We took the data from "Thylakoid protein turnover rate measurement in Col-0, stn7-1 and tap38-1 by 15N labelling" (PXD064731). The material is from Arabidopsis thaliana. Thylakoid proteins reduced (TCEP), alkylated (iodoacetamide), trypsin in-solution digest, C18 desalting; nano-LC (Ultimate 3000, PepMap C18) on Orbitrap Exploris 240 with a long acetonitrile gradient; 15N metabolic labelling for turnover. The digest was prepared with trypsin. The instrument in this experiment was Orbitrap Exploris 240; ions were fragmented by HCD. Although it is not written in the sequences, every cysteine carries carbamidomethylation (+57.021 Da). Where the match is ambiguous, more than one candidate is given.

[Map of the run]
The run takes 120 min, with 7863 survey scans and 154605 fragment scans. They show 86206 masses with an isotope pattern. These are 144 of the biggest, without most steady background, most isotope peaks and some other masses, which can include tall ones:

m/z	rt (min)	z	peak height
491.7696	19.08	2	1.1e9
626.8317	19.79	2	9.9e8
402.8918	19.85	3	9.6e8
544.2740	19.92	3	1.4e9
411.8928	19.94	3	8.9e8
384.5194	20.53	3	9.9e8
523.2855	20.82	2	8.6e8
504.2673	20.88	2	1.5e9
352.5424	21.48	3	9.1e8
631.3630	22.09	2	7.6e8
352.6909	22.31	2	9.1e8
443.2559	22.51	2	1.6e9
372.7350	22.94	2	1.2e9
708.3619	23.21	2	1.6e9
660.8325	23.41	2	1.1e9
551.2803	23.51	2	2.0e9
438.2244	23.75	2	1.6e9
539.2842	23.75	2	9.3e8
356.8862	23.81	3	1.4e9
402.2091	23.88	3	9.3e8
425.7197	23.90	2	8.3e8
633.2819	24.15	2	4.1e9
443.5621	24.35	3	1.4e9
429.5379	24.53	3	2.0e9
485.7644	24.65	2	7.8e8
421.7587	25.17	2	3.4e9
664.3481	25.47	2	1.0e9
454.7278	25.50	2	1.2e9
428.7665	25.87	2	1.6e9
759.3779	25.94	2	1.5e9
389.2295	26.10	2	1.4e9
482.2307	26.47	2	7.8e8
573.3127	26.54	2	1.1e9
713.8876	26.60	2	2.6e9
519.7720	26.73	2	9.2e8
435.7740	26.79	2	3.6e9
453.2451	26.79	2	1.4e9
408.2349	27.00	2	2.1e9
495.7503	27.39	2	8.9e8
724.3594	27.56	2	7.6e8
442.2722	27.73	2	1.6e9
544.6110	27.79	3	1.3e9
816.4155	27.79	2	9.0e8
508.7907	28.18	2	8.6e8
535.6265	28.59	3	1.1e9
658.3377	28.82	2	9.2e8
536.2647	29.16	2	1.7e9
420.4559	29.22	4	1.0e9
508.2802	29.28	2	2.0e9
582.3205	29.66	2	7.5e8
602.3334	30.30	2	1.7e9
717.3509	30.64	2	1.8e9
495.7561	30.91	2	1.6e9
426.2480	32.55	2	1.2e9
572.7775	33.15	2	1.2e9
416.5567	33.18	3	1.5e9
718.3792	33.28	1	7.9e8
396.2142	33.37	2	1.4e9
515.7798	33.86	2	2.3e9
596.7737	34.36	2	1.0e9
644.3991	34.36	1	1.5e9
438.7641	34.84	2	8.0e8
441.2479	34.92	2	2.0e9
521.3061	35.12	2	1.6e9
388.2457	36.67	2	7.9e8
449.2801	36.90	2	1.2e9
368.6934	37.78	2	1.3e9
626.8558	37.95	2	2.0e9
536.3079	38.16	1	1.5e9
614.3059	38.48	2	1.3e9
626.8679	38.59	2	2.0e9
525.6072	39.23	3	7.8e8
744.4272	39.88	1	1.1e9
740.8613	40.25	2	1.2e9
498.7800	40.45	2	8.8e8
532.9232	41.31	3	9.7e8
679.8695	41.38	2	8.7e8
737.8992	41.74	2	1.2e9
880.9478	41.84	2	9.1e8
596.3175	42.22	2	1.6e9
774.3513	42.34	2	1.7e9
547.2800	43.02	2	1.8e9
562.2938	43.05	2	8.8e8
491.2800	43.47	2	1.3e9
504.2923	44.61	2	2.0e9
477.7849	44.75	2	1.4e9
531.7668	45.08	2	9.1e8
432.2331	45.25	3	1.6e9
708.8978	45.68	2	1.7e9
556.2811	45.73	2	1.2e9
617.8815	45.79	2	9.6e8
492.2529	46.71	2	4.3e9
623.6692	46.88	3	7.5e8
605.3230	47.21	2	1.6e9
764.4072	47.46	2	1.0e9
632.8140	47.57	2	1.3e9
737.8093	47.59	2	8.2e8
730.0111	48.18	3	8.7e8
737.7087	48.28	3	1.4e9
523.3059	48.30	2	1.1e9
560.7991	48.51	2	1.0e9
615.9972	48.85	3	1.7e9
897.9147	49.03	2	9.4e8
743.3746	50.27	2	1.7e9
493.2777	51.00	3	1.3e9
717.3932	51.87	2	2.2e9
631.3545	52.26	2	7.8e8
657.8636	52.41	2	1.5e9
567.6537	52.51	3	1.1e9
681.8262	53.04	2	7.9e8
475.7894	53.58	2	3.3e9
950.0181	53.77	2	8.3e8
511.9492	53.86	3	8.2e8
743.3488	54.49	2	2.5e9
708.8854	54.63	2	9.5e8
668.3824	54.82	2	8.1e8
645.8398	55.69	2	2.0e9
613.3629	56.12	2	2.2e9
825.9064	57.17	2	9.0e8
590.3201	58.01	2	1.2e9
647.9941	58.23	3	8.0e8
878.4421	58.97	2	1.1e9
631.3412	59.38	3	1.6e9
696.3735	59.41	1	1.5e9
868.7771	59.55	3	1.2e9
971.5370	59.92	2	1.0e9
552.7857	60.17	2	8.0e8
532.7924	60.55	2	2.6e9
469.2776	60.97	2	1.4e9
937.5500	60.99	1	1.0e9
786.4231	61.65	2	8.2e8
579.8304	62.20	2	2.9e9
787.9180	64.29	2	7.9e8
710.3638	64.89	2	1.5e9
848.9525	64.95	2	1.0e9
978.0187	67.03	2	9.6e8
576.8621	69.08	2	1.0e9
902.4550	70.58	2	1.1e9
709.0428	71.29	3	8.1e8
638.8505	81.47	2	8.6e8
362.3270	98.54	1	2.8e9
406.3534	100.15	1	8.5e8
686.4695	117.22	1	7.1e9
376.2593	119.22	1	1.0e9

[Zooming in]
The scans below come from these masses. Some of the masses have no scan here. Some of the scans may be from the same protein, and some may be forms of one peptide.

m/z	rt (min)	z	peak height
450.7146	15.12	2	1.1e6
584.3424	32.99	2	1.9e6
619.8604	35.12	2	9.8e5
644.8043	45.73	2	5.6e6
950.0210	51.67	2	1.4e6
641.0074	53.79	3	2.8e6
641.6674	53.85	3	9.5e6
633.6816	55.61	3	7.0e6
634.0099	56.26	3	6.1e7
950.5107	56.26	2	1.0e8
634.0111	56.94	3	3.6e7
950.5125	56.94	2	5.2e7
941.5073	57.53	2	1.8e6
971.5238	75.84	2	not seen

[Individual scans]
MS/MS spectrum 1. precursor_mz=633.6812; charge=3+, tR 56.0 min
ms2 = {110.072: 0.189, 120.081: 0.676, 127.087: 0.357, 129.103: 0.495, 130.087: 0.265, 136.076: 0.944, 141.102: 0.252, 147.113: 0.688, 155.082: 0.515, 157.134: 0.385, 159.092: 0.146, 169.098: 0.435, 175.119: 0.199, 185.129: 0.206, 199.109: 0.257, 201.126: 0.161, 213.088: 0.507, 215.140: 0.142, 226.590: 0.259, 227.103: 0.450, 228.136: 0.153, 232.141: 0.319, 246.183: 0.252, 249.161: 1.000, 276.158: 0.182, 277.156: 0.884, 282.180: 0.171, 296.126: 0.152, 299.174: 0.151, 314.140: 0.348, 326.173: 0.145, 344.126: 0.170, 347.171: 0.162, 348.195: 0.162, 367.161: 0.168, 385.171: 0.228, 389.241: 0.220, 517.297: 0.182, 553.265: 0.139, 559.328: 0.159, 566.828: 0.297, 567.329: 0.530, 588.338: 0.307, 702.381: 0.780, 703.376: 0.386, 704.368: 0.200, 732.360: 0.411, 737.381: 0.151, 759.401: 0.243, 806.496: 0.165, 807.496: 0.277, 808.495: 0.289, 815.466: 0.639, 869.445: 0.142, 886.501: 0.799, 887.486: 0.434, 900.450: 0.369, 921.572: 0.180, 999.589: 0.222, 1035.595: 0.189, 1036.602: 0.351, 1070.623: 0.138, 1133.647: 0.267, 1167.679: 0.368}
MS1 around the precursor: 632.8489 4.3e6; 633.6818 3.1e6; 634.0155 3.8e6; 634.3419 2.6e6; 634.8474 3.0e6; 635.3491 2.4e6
Suggested sequence: LYAPESAPALALNAQIEK, 99%
From: Photosystem I reaction center subunit III, chloroplastic (PSAF, Q9SHE8)
Peak assignments: 129.103 = y1-18, 130.087 = y1-17, 136.076 = imm(Y), 141.102 = internal AP-28, 147.113 = y1, 157.134 = internal AL-28, 169.098 = internal AP, 185.129 = internal AL, 199.109 = internal PE-28, 227.103 = internal PE, 228.136 = internal LN, 249.161 = a2, 276.158 = y2, 277.156 = b2, 282.180 = internal PAL, 299.174 = internal ALN, 348.195 = b3, 385.171 = internal APES, 389.241 = y3, 517.297 = y4, 553.265 = internal PESAPA, 588.338 = y5, 702.381 = y6, 704.368 = a7, 732.360 = b7, 815.466 = y7, 886.501 = y8, 900.450 = b9, 999.589 = y9, 1070.623 = y10, 1167.679 = y11

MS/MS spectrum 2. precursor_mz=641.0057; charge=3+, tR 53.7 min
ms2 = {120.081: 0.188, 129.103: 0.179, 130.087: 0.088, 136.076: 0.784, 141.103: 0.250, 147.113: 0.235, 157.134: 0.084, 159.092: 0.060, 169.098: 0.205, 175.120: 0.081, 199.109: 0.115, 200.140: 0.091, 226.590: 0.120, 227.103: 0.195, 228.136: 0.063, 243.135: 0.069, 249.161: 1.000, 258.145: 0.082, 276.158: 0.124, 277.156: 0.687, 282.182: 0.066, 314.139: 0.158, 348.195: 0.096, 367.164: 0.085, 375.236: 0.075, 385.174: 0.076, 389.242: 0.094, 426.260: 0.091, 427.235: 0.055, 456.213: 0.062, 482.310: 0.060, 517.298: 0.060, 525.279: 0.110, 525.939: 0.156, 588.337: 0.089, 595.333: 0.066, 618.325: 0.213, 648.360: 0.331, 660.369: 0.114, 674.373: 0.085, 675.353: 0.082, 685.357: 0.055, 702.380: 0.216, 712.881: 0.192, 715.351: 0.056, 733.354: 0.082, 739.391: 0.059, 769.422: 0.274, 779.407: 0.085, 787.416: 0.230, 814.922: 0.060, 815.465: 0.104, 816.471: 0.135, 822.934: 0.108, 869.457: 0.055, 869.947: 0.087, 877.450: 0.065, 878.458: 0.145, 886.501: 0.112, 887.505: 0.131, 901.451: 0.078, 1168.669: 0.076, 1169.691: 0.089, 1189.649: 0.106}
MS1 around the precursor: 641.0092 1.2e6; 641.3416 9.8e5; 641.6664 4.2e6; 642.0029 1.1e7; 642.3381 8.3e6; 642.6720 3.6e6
Suggested sequence: no confident match

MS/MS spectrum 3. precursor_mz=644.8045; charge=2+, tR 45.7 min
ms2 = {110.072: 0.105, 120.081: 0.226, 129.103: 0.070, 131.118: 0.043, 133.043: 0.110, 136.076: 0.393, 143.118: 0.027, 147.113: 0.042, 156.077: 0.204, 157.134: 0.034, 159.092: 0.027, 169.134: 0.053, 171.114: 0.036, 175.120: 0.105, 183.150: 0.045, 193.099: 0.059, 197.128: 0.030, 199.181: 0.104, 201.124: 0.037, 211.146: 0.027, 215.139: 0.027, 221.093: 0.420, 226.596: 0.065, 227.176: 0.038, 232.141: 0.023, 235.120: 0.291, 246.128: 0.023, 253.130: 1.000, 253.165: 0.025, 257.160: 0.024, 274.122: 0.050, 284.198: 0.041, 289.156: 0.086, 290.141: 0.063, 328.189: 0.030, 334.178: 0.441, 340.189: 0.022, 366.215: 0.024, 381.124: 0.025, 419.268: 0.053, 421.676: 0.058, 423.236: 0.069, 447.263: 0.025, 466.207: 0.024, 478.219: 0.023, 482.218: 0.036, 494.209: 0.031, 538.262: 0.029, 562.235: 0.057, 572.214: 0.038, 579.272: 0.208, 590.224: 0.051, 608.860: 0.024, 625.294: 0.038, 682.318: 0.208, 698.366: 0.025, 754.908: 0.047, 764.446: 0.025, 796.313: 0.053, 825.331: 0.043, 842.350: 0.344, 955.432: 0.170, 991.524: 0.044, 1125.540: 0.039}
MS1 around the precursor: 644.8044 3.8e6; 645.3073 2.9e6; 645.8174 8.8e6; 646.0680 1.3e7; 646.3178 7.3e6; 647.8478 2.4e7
Suggested sequence: YGLLCGSDGLPH, 99%
From: Photosystem I reaction center subunit III, chloroplastic (PSAF, Q9SHE8)
Peak assignments: 110.072 = imm(H), 133.043 = imm(C(cam)), 136.076 = imm(Y), 143.118 = internal GL-28, 156.077 = y1, 171.114 = internal GL, 183.150 = internal LP-28, 193.099 = a2, 199.181 = internal LL-28, 211.146 = internal LP, 221.093 = b2, 227.176 = internal LL, 235.120 = y2-18, 246.128 = internal LC-28, 253.130 = y2, 274.122 = internal LC, 284.198 = internal GLL, 334.178 = b3, 366.215 = y3, 419.268 = a4, 421.676 = y8^2, 423.236 = y4, 447.263 = b4, 478.219 = y9^2, 538.262 = y5, 625.294 = y6, 682.318 = y7, 842.350 = y8, 955.432 = y9, 1125.540 = y11

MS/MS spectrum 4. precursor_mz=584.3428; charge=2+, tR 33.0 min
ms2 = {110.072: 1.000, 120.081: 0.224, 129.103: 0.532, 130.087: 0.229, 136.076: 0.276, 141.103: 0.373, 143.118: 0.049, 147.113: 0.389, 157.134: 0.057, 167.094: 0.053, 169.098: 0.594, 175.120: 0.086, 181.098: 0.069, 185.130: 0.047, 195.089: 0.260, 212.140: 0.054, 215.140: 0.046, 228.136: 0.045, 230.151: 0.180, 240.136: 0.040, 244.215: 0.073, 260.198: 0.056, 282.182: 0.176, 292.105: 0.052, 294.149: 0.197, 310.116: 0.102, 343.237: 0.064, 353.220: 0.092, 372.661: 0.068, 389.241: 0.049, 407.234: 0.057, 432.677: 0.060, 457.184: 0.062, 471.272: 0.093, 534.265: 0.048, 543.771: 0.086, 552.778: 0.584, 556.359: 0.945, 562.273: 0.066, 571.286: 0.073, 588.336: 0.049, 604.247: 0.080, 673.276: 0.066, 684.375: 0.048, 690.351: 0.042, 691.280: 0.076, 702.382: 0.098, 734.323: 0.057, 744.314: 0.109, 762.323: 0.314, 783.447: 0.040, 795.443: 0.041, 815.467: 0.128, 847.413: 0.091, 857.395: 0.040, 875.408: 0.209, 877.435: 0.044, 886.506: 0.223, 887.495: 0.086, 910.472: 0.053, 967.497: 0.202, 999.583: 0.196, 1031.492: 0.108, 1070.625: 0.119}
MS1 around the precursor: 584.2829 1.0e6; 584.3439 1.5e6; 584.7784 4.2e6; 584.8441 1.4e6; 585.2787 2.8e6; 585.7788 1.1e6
Against scan 1, this peptide measures about 731.35 Da lighter. Shared peaks include scan 1's y1, y3, y5, y6, y7, y8, y9 and y10. Shifted by that mass: that scan's b9 to 169.098 (b2 here).
Suggested sequence: PALALNAQIEK, 98%
From: Photosystem I reaction center subunit III, chloroplastic (PSAF, Q9SHE8)
Peak assignments: 129.103 = y1-18, 130.087 = y1-17, 141.103 = a2, 147.113 = y1, 169.098 = b2, 282.182 = b3, 353.220 = b4, 389.241 = y3, 588.336 = y5, 684.375 = y6-18, 702.382 = y6, 815.467 = y7, 886.506 = y8, 999.583 = y9, 1070.625 = y10

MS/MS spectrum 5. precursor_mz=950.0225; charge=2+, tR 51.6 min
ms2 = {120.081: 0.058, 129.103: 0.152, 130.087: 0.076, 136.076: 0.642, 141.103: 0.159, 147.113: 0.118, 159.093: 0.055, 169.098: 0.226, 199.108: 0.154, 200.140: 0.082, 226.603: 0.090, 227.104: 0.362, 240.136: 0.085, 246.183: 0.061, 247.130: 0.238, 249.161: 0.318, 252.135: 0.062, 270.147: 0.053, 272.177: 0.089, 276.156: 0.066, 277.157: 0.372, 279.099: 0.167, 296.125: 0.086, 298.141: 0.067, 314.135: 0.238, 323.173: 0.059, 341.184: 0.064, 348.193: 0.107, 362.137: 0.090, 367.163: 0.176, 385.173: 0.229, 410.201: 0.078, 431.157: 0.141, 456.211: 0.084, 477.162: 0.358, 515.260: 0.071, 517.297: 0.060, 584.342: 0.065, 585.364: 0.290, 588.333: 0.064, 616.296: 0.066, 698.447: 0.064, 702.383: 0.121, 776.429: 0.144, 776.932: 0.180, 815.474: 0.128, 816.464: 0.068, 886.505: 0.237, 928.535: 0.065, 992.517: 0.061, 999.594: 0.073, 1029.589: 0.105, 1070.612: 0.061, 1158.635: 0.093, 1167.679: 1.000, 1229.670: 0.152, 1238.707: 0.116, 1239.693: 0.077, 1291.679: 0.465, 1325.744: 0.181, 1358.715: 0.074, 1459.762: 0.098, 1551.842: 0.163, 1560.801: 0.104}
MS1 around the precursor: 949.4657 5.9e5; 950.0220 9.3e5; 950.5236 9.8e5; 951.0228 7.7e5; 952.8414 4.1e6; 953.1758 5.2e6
The same neutral mass as scan 1, in a different charge state, but 4 min earlier. Shared peaks include scan 1's y4, y5, y6, y7, y8, y9, y10 and y11.
Suggested sequence: LYAPESAPALALNAQIEK, 99%
From: Photosystem I reaction center subunit III, chloroplastic (PSAF, Q9SHE8)
Peak assignments: 129.103 = y1-18, 130.087 = y1-17, 136.076 = imm(Y), 141.103 = internal AP-28, 147.113 = y1, 169.098 = internal AP, 199.108 = internal PE-28, 227.104 = internal PE, 240.136 = internal APA, 249.161 = a2, 276.156 = y2, 277.157 = b2, 296.125 = internal PES-18, 298.141 = internal APE, 314.135 = internal PES, 348.193 = b3, 385.173 = internal APES, 517.297 = y4, 584.342 = y11^2, 588.333 = y5, 702.383 = y6, 776.429 = y15^2, 776.932 = y15^2+i, 815.474 = y7, 886.505 = y8, 999.594 = y9, 1070.612 = y10, 1167.679 = y11, 1238.707 = y12, 1325.744 = y13, 1551.842 = y15

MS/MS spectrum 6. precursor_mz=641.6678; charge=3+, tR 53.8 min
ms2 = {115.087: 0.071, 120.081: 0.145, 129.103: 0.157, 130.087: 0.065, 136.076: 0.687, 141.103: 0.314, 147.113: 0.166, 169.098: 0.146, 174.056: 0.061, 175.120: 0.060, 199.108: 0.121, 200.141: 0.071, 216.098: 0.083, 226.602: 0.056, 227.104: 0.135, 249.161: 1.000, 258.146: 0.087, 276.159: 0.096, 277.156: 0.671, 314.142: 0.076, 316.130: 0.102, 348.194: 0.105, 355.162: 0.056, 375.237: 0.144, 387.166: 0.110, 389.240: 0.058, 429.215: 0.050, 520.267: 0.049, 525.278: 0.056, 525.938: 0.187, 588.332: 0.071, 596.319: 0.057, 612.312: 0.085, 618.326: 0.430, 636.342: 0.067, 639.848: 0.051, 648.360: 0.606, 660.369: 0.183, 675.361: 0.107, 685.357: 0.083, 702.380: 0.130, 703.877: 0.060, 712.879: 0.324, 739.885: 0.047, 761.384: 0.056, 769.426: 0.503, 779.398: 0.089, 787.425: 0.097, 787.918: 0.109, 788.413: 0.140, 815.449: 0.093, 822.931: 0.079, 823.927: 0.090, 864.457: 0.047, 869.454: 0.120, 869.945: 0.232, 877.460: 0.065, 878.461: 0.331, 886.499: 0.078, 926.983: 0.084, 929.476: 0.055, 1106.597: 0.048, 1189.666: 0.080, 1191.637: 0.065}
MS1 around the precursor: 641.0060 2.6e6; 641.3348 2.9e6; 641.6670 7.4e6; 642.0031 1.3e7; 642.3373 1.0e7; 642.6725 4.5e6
Suggested sequence: none found

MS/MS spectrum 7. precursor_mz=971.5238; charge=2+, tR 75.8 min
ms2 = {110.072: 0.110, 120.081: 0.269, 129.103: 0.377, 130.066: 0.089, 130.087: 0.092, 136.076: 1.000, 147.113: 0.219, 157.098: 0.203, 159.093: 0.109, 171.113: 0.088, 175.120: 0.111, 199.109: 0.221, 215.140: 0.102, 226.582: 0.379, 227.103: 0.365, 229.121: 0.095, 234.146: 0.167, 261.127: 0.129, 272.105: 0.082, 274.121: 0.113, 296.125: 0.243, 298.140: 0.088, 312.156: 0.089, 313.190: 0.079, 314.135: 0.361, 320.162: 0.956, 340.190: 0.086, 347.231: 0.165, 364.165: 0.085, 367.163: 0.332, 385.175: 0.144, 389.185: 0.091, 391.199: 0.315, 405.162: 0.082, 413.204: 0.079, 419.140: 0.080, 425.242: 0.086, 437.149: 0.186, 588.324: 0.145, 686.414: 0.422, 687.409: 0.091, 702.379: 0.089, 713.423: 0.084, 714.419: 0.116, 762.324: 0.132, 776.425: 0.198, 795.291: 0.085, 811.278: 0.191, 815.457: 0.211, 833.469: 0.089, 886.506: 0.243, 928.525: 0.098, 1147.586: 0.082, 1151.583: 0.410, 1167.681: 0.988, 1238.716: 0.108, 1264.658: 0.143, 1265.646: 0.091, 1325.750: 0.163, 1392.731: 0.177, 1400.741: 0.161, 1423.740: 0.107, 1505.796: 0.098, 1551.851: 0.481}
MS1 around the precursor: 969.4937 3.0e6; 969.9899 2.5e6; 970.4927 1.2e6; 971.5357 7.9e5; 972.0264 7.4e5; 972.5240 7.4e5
Compared with scan 5, the neutral mass is about 43.00 Da heavier. The peaks in common include scan 5's y6, y7, y8, y11, y12, y13, y15 and y15^2. Shifted by that mass: scan 5's b2 to 320.162, b3 to 391.199.
Suggested sequence: [+43.0058]-LYAPESAPALALNAQIEK, 90%
From: Photosystem I reaction center subunit III, chloroplastic (PSAF, Q9SHE8)
Peak assignments: 129.103 = a1, 130.087 = y1-17, 136.076 = imm(Y), 147.113 = y1, 157.098 = b1, 199.109 = internal PE-28, 227.103 = internal PE, 296.125 = internal PES-18, 298.140 = internal APE, 313.190 = internal AQI, 314.135 = internal PES, 320.162 = b2, 385.175 = internal APES, 391.199 = b3, 702.379 = y6, 776.425 = y15^2, 815.457 = y7, 886.506 = y8, 1167.681 = y11, 1238.716 = y12, 1325.750 = y13, 1551.851 = y15

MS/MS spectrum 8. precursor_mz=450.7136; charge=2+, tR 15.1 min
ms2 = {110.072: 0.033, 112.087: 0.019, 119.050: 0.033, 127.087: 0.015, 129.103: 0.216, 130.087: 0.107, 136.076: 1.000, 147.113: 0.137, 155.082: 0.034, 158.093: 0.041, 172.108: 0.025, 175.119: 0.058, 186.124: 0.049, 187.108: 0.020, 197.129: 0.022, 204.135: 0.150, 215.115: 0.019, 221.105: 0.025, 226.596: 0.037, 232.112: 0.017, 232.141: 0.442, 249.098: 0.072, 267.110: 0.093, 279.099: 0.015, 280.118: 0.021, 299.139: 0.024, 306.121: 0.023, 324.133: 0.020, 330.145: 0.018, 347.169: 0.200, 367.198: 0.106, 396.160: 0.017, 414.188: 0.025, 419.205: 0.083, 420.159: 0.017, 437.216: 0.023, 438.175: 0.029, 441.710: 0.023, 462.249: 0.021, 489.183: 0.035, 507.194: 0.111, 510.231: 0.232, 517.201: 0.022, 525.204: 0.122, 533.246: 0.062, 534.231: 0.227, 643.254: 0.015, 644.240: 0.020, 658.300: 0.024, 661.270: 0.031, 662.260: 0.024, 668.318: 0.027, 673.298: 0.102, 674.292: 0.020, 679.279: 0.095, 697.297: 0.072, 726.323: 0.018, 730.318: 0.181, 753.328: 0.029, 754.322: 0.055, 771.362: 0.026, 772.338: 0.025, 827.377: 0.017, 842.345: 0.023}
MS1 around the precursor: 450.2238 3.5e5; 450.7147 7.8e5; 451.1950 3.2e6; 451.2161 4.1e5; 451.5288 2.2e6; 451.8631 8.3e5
Suggested sequence: RFDN[+0.9840]YGK, 95%
From: Photosystem I reaction center subunit III, chloroplastic (PSAF, Q9SHE8)
Peak assignments: 112.087 = imm(R-17), 129.103 = y1-18, 130.087 = y1-17, 136.076 = imm(Y), 147.113 = y1, 186.124 = y2-18, 187.108 = y2-17, 204.135 = y2, 279.099 = internal N[+0.9840]Y, 367.198 = y3, 419.205 = b3, 441.710 = prec-18^2, 517.201 = b4-17, 534.231 = b4, 679.279 = b5-18, 697.297 = b5, 726.323 = a6, 754.322 = b6

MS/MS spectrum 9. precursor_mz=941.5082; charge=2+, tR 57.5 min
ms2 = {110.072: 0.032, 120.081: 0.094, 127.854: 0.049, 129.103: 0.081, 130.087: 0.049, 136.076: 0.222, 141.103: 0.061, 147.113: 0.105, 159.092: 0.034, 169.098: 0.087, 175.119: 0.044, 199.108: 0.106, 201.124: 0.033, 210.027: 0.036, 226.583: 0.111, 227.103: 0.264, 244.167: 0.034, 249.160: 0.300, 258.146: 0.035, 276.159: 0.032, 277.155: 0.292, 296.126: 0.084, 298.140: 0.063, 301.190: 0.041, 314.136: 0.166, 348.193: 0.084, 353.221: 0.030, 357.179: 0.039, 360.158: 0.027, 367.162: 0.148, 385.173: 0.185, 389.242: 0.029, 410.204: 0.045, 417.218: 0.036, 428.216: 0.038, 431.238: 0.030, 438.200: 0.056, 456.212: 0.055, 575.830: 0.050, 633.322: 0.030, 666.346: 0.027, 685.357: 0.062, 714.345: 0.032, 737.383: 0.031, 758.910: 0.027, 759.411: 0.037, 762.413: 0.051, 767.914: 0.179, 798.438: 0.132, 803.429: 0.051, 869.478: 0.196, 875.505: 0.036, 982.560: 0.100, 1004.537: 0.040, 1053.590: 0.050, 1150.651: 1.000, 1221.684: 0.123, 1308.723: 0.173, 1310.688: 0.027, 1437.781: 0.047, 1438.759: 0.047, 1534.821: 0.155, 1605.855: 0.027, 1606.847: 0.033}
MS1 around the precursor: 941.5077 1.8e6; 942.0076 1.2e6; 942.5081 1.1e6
Relative to scan 1, this peptide measures about 17.02 Da lighter. The peaks in common include scan 1's b2, b3, y1, y2 and y3. Moved by the same mass: scan 1's y6 to 685.357, y7 to 798.438, y8 to 869.478, y9 to 982.560, y10 to 1053.590.
Suggested sequence: LYAPESAPALALN[-17.0265]AQIEK, 55%; or LYAPESAPALALNAQ[-17.0265]IEK, 20%; or something else, 25%
The peaks do not settle the modification site.
From: Photosystem I reaction center subunit III, chloroplastic (PSAF, Q9SHE8), if the peptide is right
Peak assignments under the best match: 129.103 = y1-18, 130.087 = y1-17, 136.076 = imm(Y), 141.103 = internal AP-28, 147.113 = y1, 169.098 = internal AP, 199.108 = internal PE-28, 227.103 = internal PE, 249.160 = a2, 258.146 = y2-18, 276.159 = y2, 277.155 = b2, 296.126 = internal PES-18, 298.140 = internal APE, 314.136 = internal PES, 348.193 = b3, 353.221 = internal APAL, 385.173 = internal APES, 389.242 = y3, 410.204 = internal LN[-17.0265]AQ, 575.830 = y11^2, 685.357 = y6, 714.345 = b7-18, 758.910 = y15-18^2, 759.411 = y15-18^2+i, 767.914 = y15^2, 798.438 = y7, 803.429 = y16^2, 869.478 = y8, 982.560 = y9, 1053.590 = y10, 1150.651 = y11, 1221.684 = y12, 1308.723 = y13, 1437.781 = y14, 1534.821 = y15, 1605.855 = y16, 1606.847 = b16

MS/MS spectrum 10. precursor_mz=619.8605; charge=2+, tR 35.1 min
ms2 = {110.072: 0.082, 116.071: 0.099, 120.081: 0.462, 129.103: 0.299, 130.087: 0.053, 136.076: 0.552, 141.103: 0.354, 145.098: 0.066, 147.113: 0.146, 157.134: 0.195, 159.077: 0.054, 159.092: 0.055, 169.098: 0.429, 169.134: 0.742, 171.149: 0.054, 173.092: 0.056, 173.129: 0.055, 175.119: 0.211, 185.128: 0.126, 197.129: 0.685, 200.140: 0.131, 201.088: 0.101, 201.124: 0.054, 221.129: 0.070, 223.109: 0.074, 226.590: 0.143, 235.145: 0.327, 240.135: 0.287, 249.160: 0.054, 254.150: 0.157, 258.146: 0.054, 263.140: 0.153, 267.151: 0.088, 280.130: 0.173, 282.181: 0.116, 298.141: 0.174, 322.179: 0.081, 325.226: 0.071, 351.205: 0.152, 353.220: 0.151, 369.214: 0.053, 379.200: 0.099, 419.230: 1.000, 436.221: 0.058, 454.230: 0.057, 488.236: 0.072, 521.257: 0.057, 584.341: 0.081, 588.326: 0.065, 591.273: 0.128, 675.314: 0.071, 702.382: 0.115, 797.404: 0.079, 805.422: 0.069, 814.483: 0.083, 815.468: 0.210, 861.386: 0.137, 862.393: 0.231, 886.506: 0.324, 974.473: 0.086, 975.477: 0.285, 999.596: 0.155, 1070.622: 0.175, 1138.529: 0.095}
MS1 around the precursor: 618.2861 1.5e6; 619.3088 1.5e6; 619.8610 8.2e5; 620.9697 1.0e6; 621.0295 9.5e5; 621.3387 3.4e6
Compared with scan 4, this peptide measures about 71.04 Da heavier. The peaks in common include scan 4's y1, y6, y7, y8, y9 and y10. Shifted by that mass: that scan's b2 to 240.135 (b3 here), b3 to 353.220 (b4 here).
Suggested sequence: APALALNAQIEK, 99%
From: Photosystem I reaction center subunit III, chloroplastic (PSAF, Q9SHE8)
Peak assignments: 129.103 = y1-18, 130.087 = y1-17, 141.103 = a2, 147.113 = y1, 169.098 = b2, 240.135 = b3, 258.146 = y2-18, 282.181 = internal PAL, 325.226 = a4, 353.220 = b4, 584.341 = y11^2, 702.382 = y6, 815.468 = y7, 886.506 = y8, 999.596 = y9, 1070.622 = y10

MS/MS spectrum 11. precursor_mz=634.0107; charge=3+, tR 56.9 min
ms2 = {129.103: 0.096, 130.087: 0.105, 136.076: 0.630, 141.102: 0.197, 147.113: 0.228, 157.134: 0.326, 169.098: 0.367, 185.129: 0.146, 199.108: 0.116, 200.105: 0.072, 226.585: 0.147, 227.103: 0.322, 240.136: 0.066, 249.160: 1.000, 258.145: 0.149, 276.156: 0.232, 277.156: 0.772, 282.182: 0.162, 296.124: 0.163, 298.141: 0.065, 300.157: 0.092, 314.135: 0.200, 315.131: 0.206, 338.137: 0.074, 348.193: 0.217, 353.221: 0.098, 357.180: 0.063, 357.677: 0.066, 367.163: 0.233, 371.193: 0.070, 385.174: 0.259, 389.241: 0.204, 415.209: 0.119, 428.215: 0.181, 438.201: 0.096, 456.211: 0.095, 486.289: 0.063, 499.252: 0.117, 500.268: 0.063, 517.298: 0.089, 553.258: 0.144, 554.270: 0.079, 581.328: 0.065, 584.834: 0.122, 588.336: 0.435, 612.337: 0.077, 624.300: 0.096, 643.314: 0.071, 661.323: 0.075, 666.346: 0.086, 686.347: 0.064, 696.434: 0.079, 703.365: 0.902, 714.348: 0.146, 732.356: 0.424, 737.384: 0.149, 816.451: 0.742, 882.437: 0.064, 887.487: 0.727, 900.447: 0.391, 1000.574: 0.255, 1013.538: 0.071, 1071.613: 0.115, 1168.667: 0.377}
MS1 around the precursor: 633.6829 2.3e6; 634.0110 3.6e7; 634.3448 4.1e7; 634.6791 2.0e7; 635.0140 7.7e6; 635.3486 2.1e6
Relative to scan 5, this peptide measures about 0.98 Da heavier. The peaks in common include scan 5's b2, b3, y1, y2, y4 and y5. Shifted by that mass: scan 5's y6 to 703.365, y7 to 816.451, y8 to 887.487, y9 to 1000.574, y10 to 1071.613.
Suggested sequence: LYAPESAPALALN[+0.9840]AQIEK, 99%
From: Photosystem I reaction center subunit III, chloroplastic (PSAF, Q9SHE8)
Peak assignments: 129.103 = y1-18, 130.087 = y1-17, 136.076 = imm(Y), 141.102 = internal AP-28, 147.113 = y1, 157.134 = internal AL-28, 169.098 = internal AP, 185.129 = internal AL, 199.108 = internal PE-28, 200.105 = internal AQ, 227.103 = internal PE, 240.136 = internal APA, 249.160 = a2, 258.145 = y2-18, 276.156 = y2, 277.156 = b2, 282.182 = internal PAL, 296.124 = internal PES-18, 298.141 = internal APE, 300.157 = internal ALN[+0.9840], 314.135 = internal PES, 315.131 = internal N[+0.9840]AQ, 348.193 = b3, 353.221 = internal APAL, 371.193 = internal QIE, 385.174 = internal APES, 389.241 = y3, 428.215 = internal LN[+0.9840]AQ, 500.268 = y4-17, 517.298 = y4, 581.328 = internal PALALN[+0.9840], 584.834 = y11^2, 588.336 = y5, 643.314 = b6-18, 661.323 = b6, 686.347 = y6-17, 703.365 = y6, 714.348 = b7-18, 732.356 = b7, 816.451 = y7, 882.437 = b9-18, 887.487 = y8, 900.447 = b9, 1000.574 = y9, 1013.538 = b10, 1071.613 = y10, 1168.667 = y11

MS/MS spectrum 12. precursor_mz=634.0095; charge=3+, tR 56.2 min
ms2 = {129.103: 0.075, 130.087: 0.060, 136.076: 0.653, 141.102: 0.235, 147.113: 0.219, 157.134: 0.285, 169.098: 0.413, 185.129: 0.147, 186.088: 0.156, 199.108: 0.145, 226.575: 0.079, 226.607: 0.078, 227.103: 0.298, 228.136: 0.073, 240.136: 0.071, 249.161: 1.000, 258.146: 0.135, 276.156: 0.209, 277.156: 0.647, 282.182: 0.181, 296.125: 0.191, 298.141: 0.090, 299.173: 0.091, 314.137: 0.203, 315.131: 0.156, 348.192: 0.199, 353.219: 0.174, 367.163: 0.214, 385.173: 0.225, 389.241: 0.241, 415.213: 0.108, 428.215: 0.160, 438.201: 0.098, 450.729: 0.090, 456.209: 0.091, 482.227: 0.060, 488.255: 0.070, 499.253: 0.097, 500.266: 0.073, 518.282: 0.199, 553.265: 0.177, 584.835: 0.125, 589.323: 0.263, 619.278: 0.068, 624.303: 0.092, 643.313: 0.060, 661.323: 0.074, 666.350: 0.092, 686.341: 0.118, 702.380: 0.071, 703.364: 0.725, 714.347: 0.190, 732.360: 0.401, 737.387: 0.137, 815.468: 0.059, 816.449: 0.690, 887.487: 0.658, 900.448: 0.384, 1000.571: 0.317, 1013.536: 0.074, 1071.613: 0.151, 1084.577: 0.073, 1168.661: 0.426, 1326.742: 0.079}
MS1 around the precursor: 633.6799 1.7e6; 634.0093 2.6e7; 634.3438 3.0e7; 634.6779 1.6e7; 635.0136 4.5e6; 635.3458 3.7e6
The same precursor as scan 11. A modification may sit on another residue here, which would move the fragments between the two sites. The peaks in common include that scan's y3, y6, y7, y8, y9, y10, y11 and y11^2.
Suggested sequence: LYAPESAPALALNAQ[+0.9840]IEK, 99%
From: Photosystem I reaction center subunit III, chloroplastic (PSAF, Q9SHE8)
Peak assignments: 129.103 = y1-18, 130.087 = y1-17, 136.076 = imm(Y), 141.102 = internal AP-28, 147.113 = y1, 157.134 = internal AL-28, 169.098 = internal AP, 185.129 = internal AL, 186.088 = internal NA, 199.108 = internal PE-28, 227.103 = internal PE, 228.136 = internal LN, 240.136 = internal APA, 249.161 = a2, 258.146 = y2-18, 276.156 = y2, 277.156 = b2, 282.182 = internal PAL, 296.125 = internal PES-18, 298.141 = internal APE, 299.173 = internal ALN, 314.137 = internal PES, 315.131 = internal NAQ[+0.9840], 348.192 = b3, 353.219 = internal APAL, 385.173 = internal APES, 389.241 = y3, 428.215 = internal LNAQ[+0.9840], 482.227 = internal PESAP, 518.282 = y4, 553.265 = internal PESAPA, 584.835 = y11^2, 589.323 = y5, 643.313 = b6-18, 661.323 = b6, 686.341 = y6-17, 703.364 = y6, 714.347 = b7-18, 732.360 = b7, 816.449 = y7, 887.487 = y8, 900.448 = b9, 1000.571 = y9, 1013.536 = b10, 1071.613 = y10, 1084.577 = b11, 1168.661 = y11, 1326.742 = y13

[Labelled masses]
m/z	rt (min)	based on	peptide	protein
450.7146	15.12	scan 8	RFDN[+0.9840]YGK	PSAF
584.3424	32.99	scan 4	PALALNAQIEK	PSAF
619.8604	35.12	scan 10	APALALNAQIEK	PSAF
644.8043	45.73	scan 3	YGLLCGSDGLPH	PSAF
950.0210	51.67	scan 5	LYAPESAPALALNAQIEK	PSAF
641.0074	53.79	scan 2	unknown	-
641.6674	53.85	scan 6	unknown	-
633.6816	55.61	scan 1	LYAPESAPALALNAQIEK	PSAF
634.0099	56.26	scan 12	LYAPESAPALALNAQ[+0.9840]IEK	PSAF
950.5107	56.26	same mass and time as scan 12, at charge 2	LYAPESAPALALNAQ[+0.9840]IEK	PSAF
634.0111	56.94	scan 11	LYAPESAPALALN[+0.9840]AQIEK	PSAF
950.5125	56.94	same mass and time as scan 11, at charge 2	LYAPESAPALALN[+0.9840]AQIEK	PSAF
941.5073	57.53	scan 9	LYAPESAPALALN[-17.0265]AQIEK (uncertain)	PSAF, if the peptide is right
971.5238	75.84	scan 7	[+43.0058]-LYAPESAPALALNAQIEK	PSAF

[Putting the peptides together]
- Scans 1, 3, 4, 5, 7, 8, 10, 11 and 12: 5 peptides of Photosystem I reaction center subunit III, chloroplastic (PSAF, Q9SHE8). These scans cover residues 98-115 and 119-137 of its 221 residues. Scan 9 may belong here too.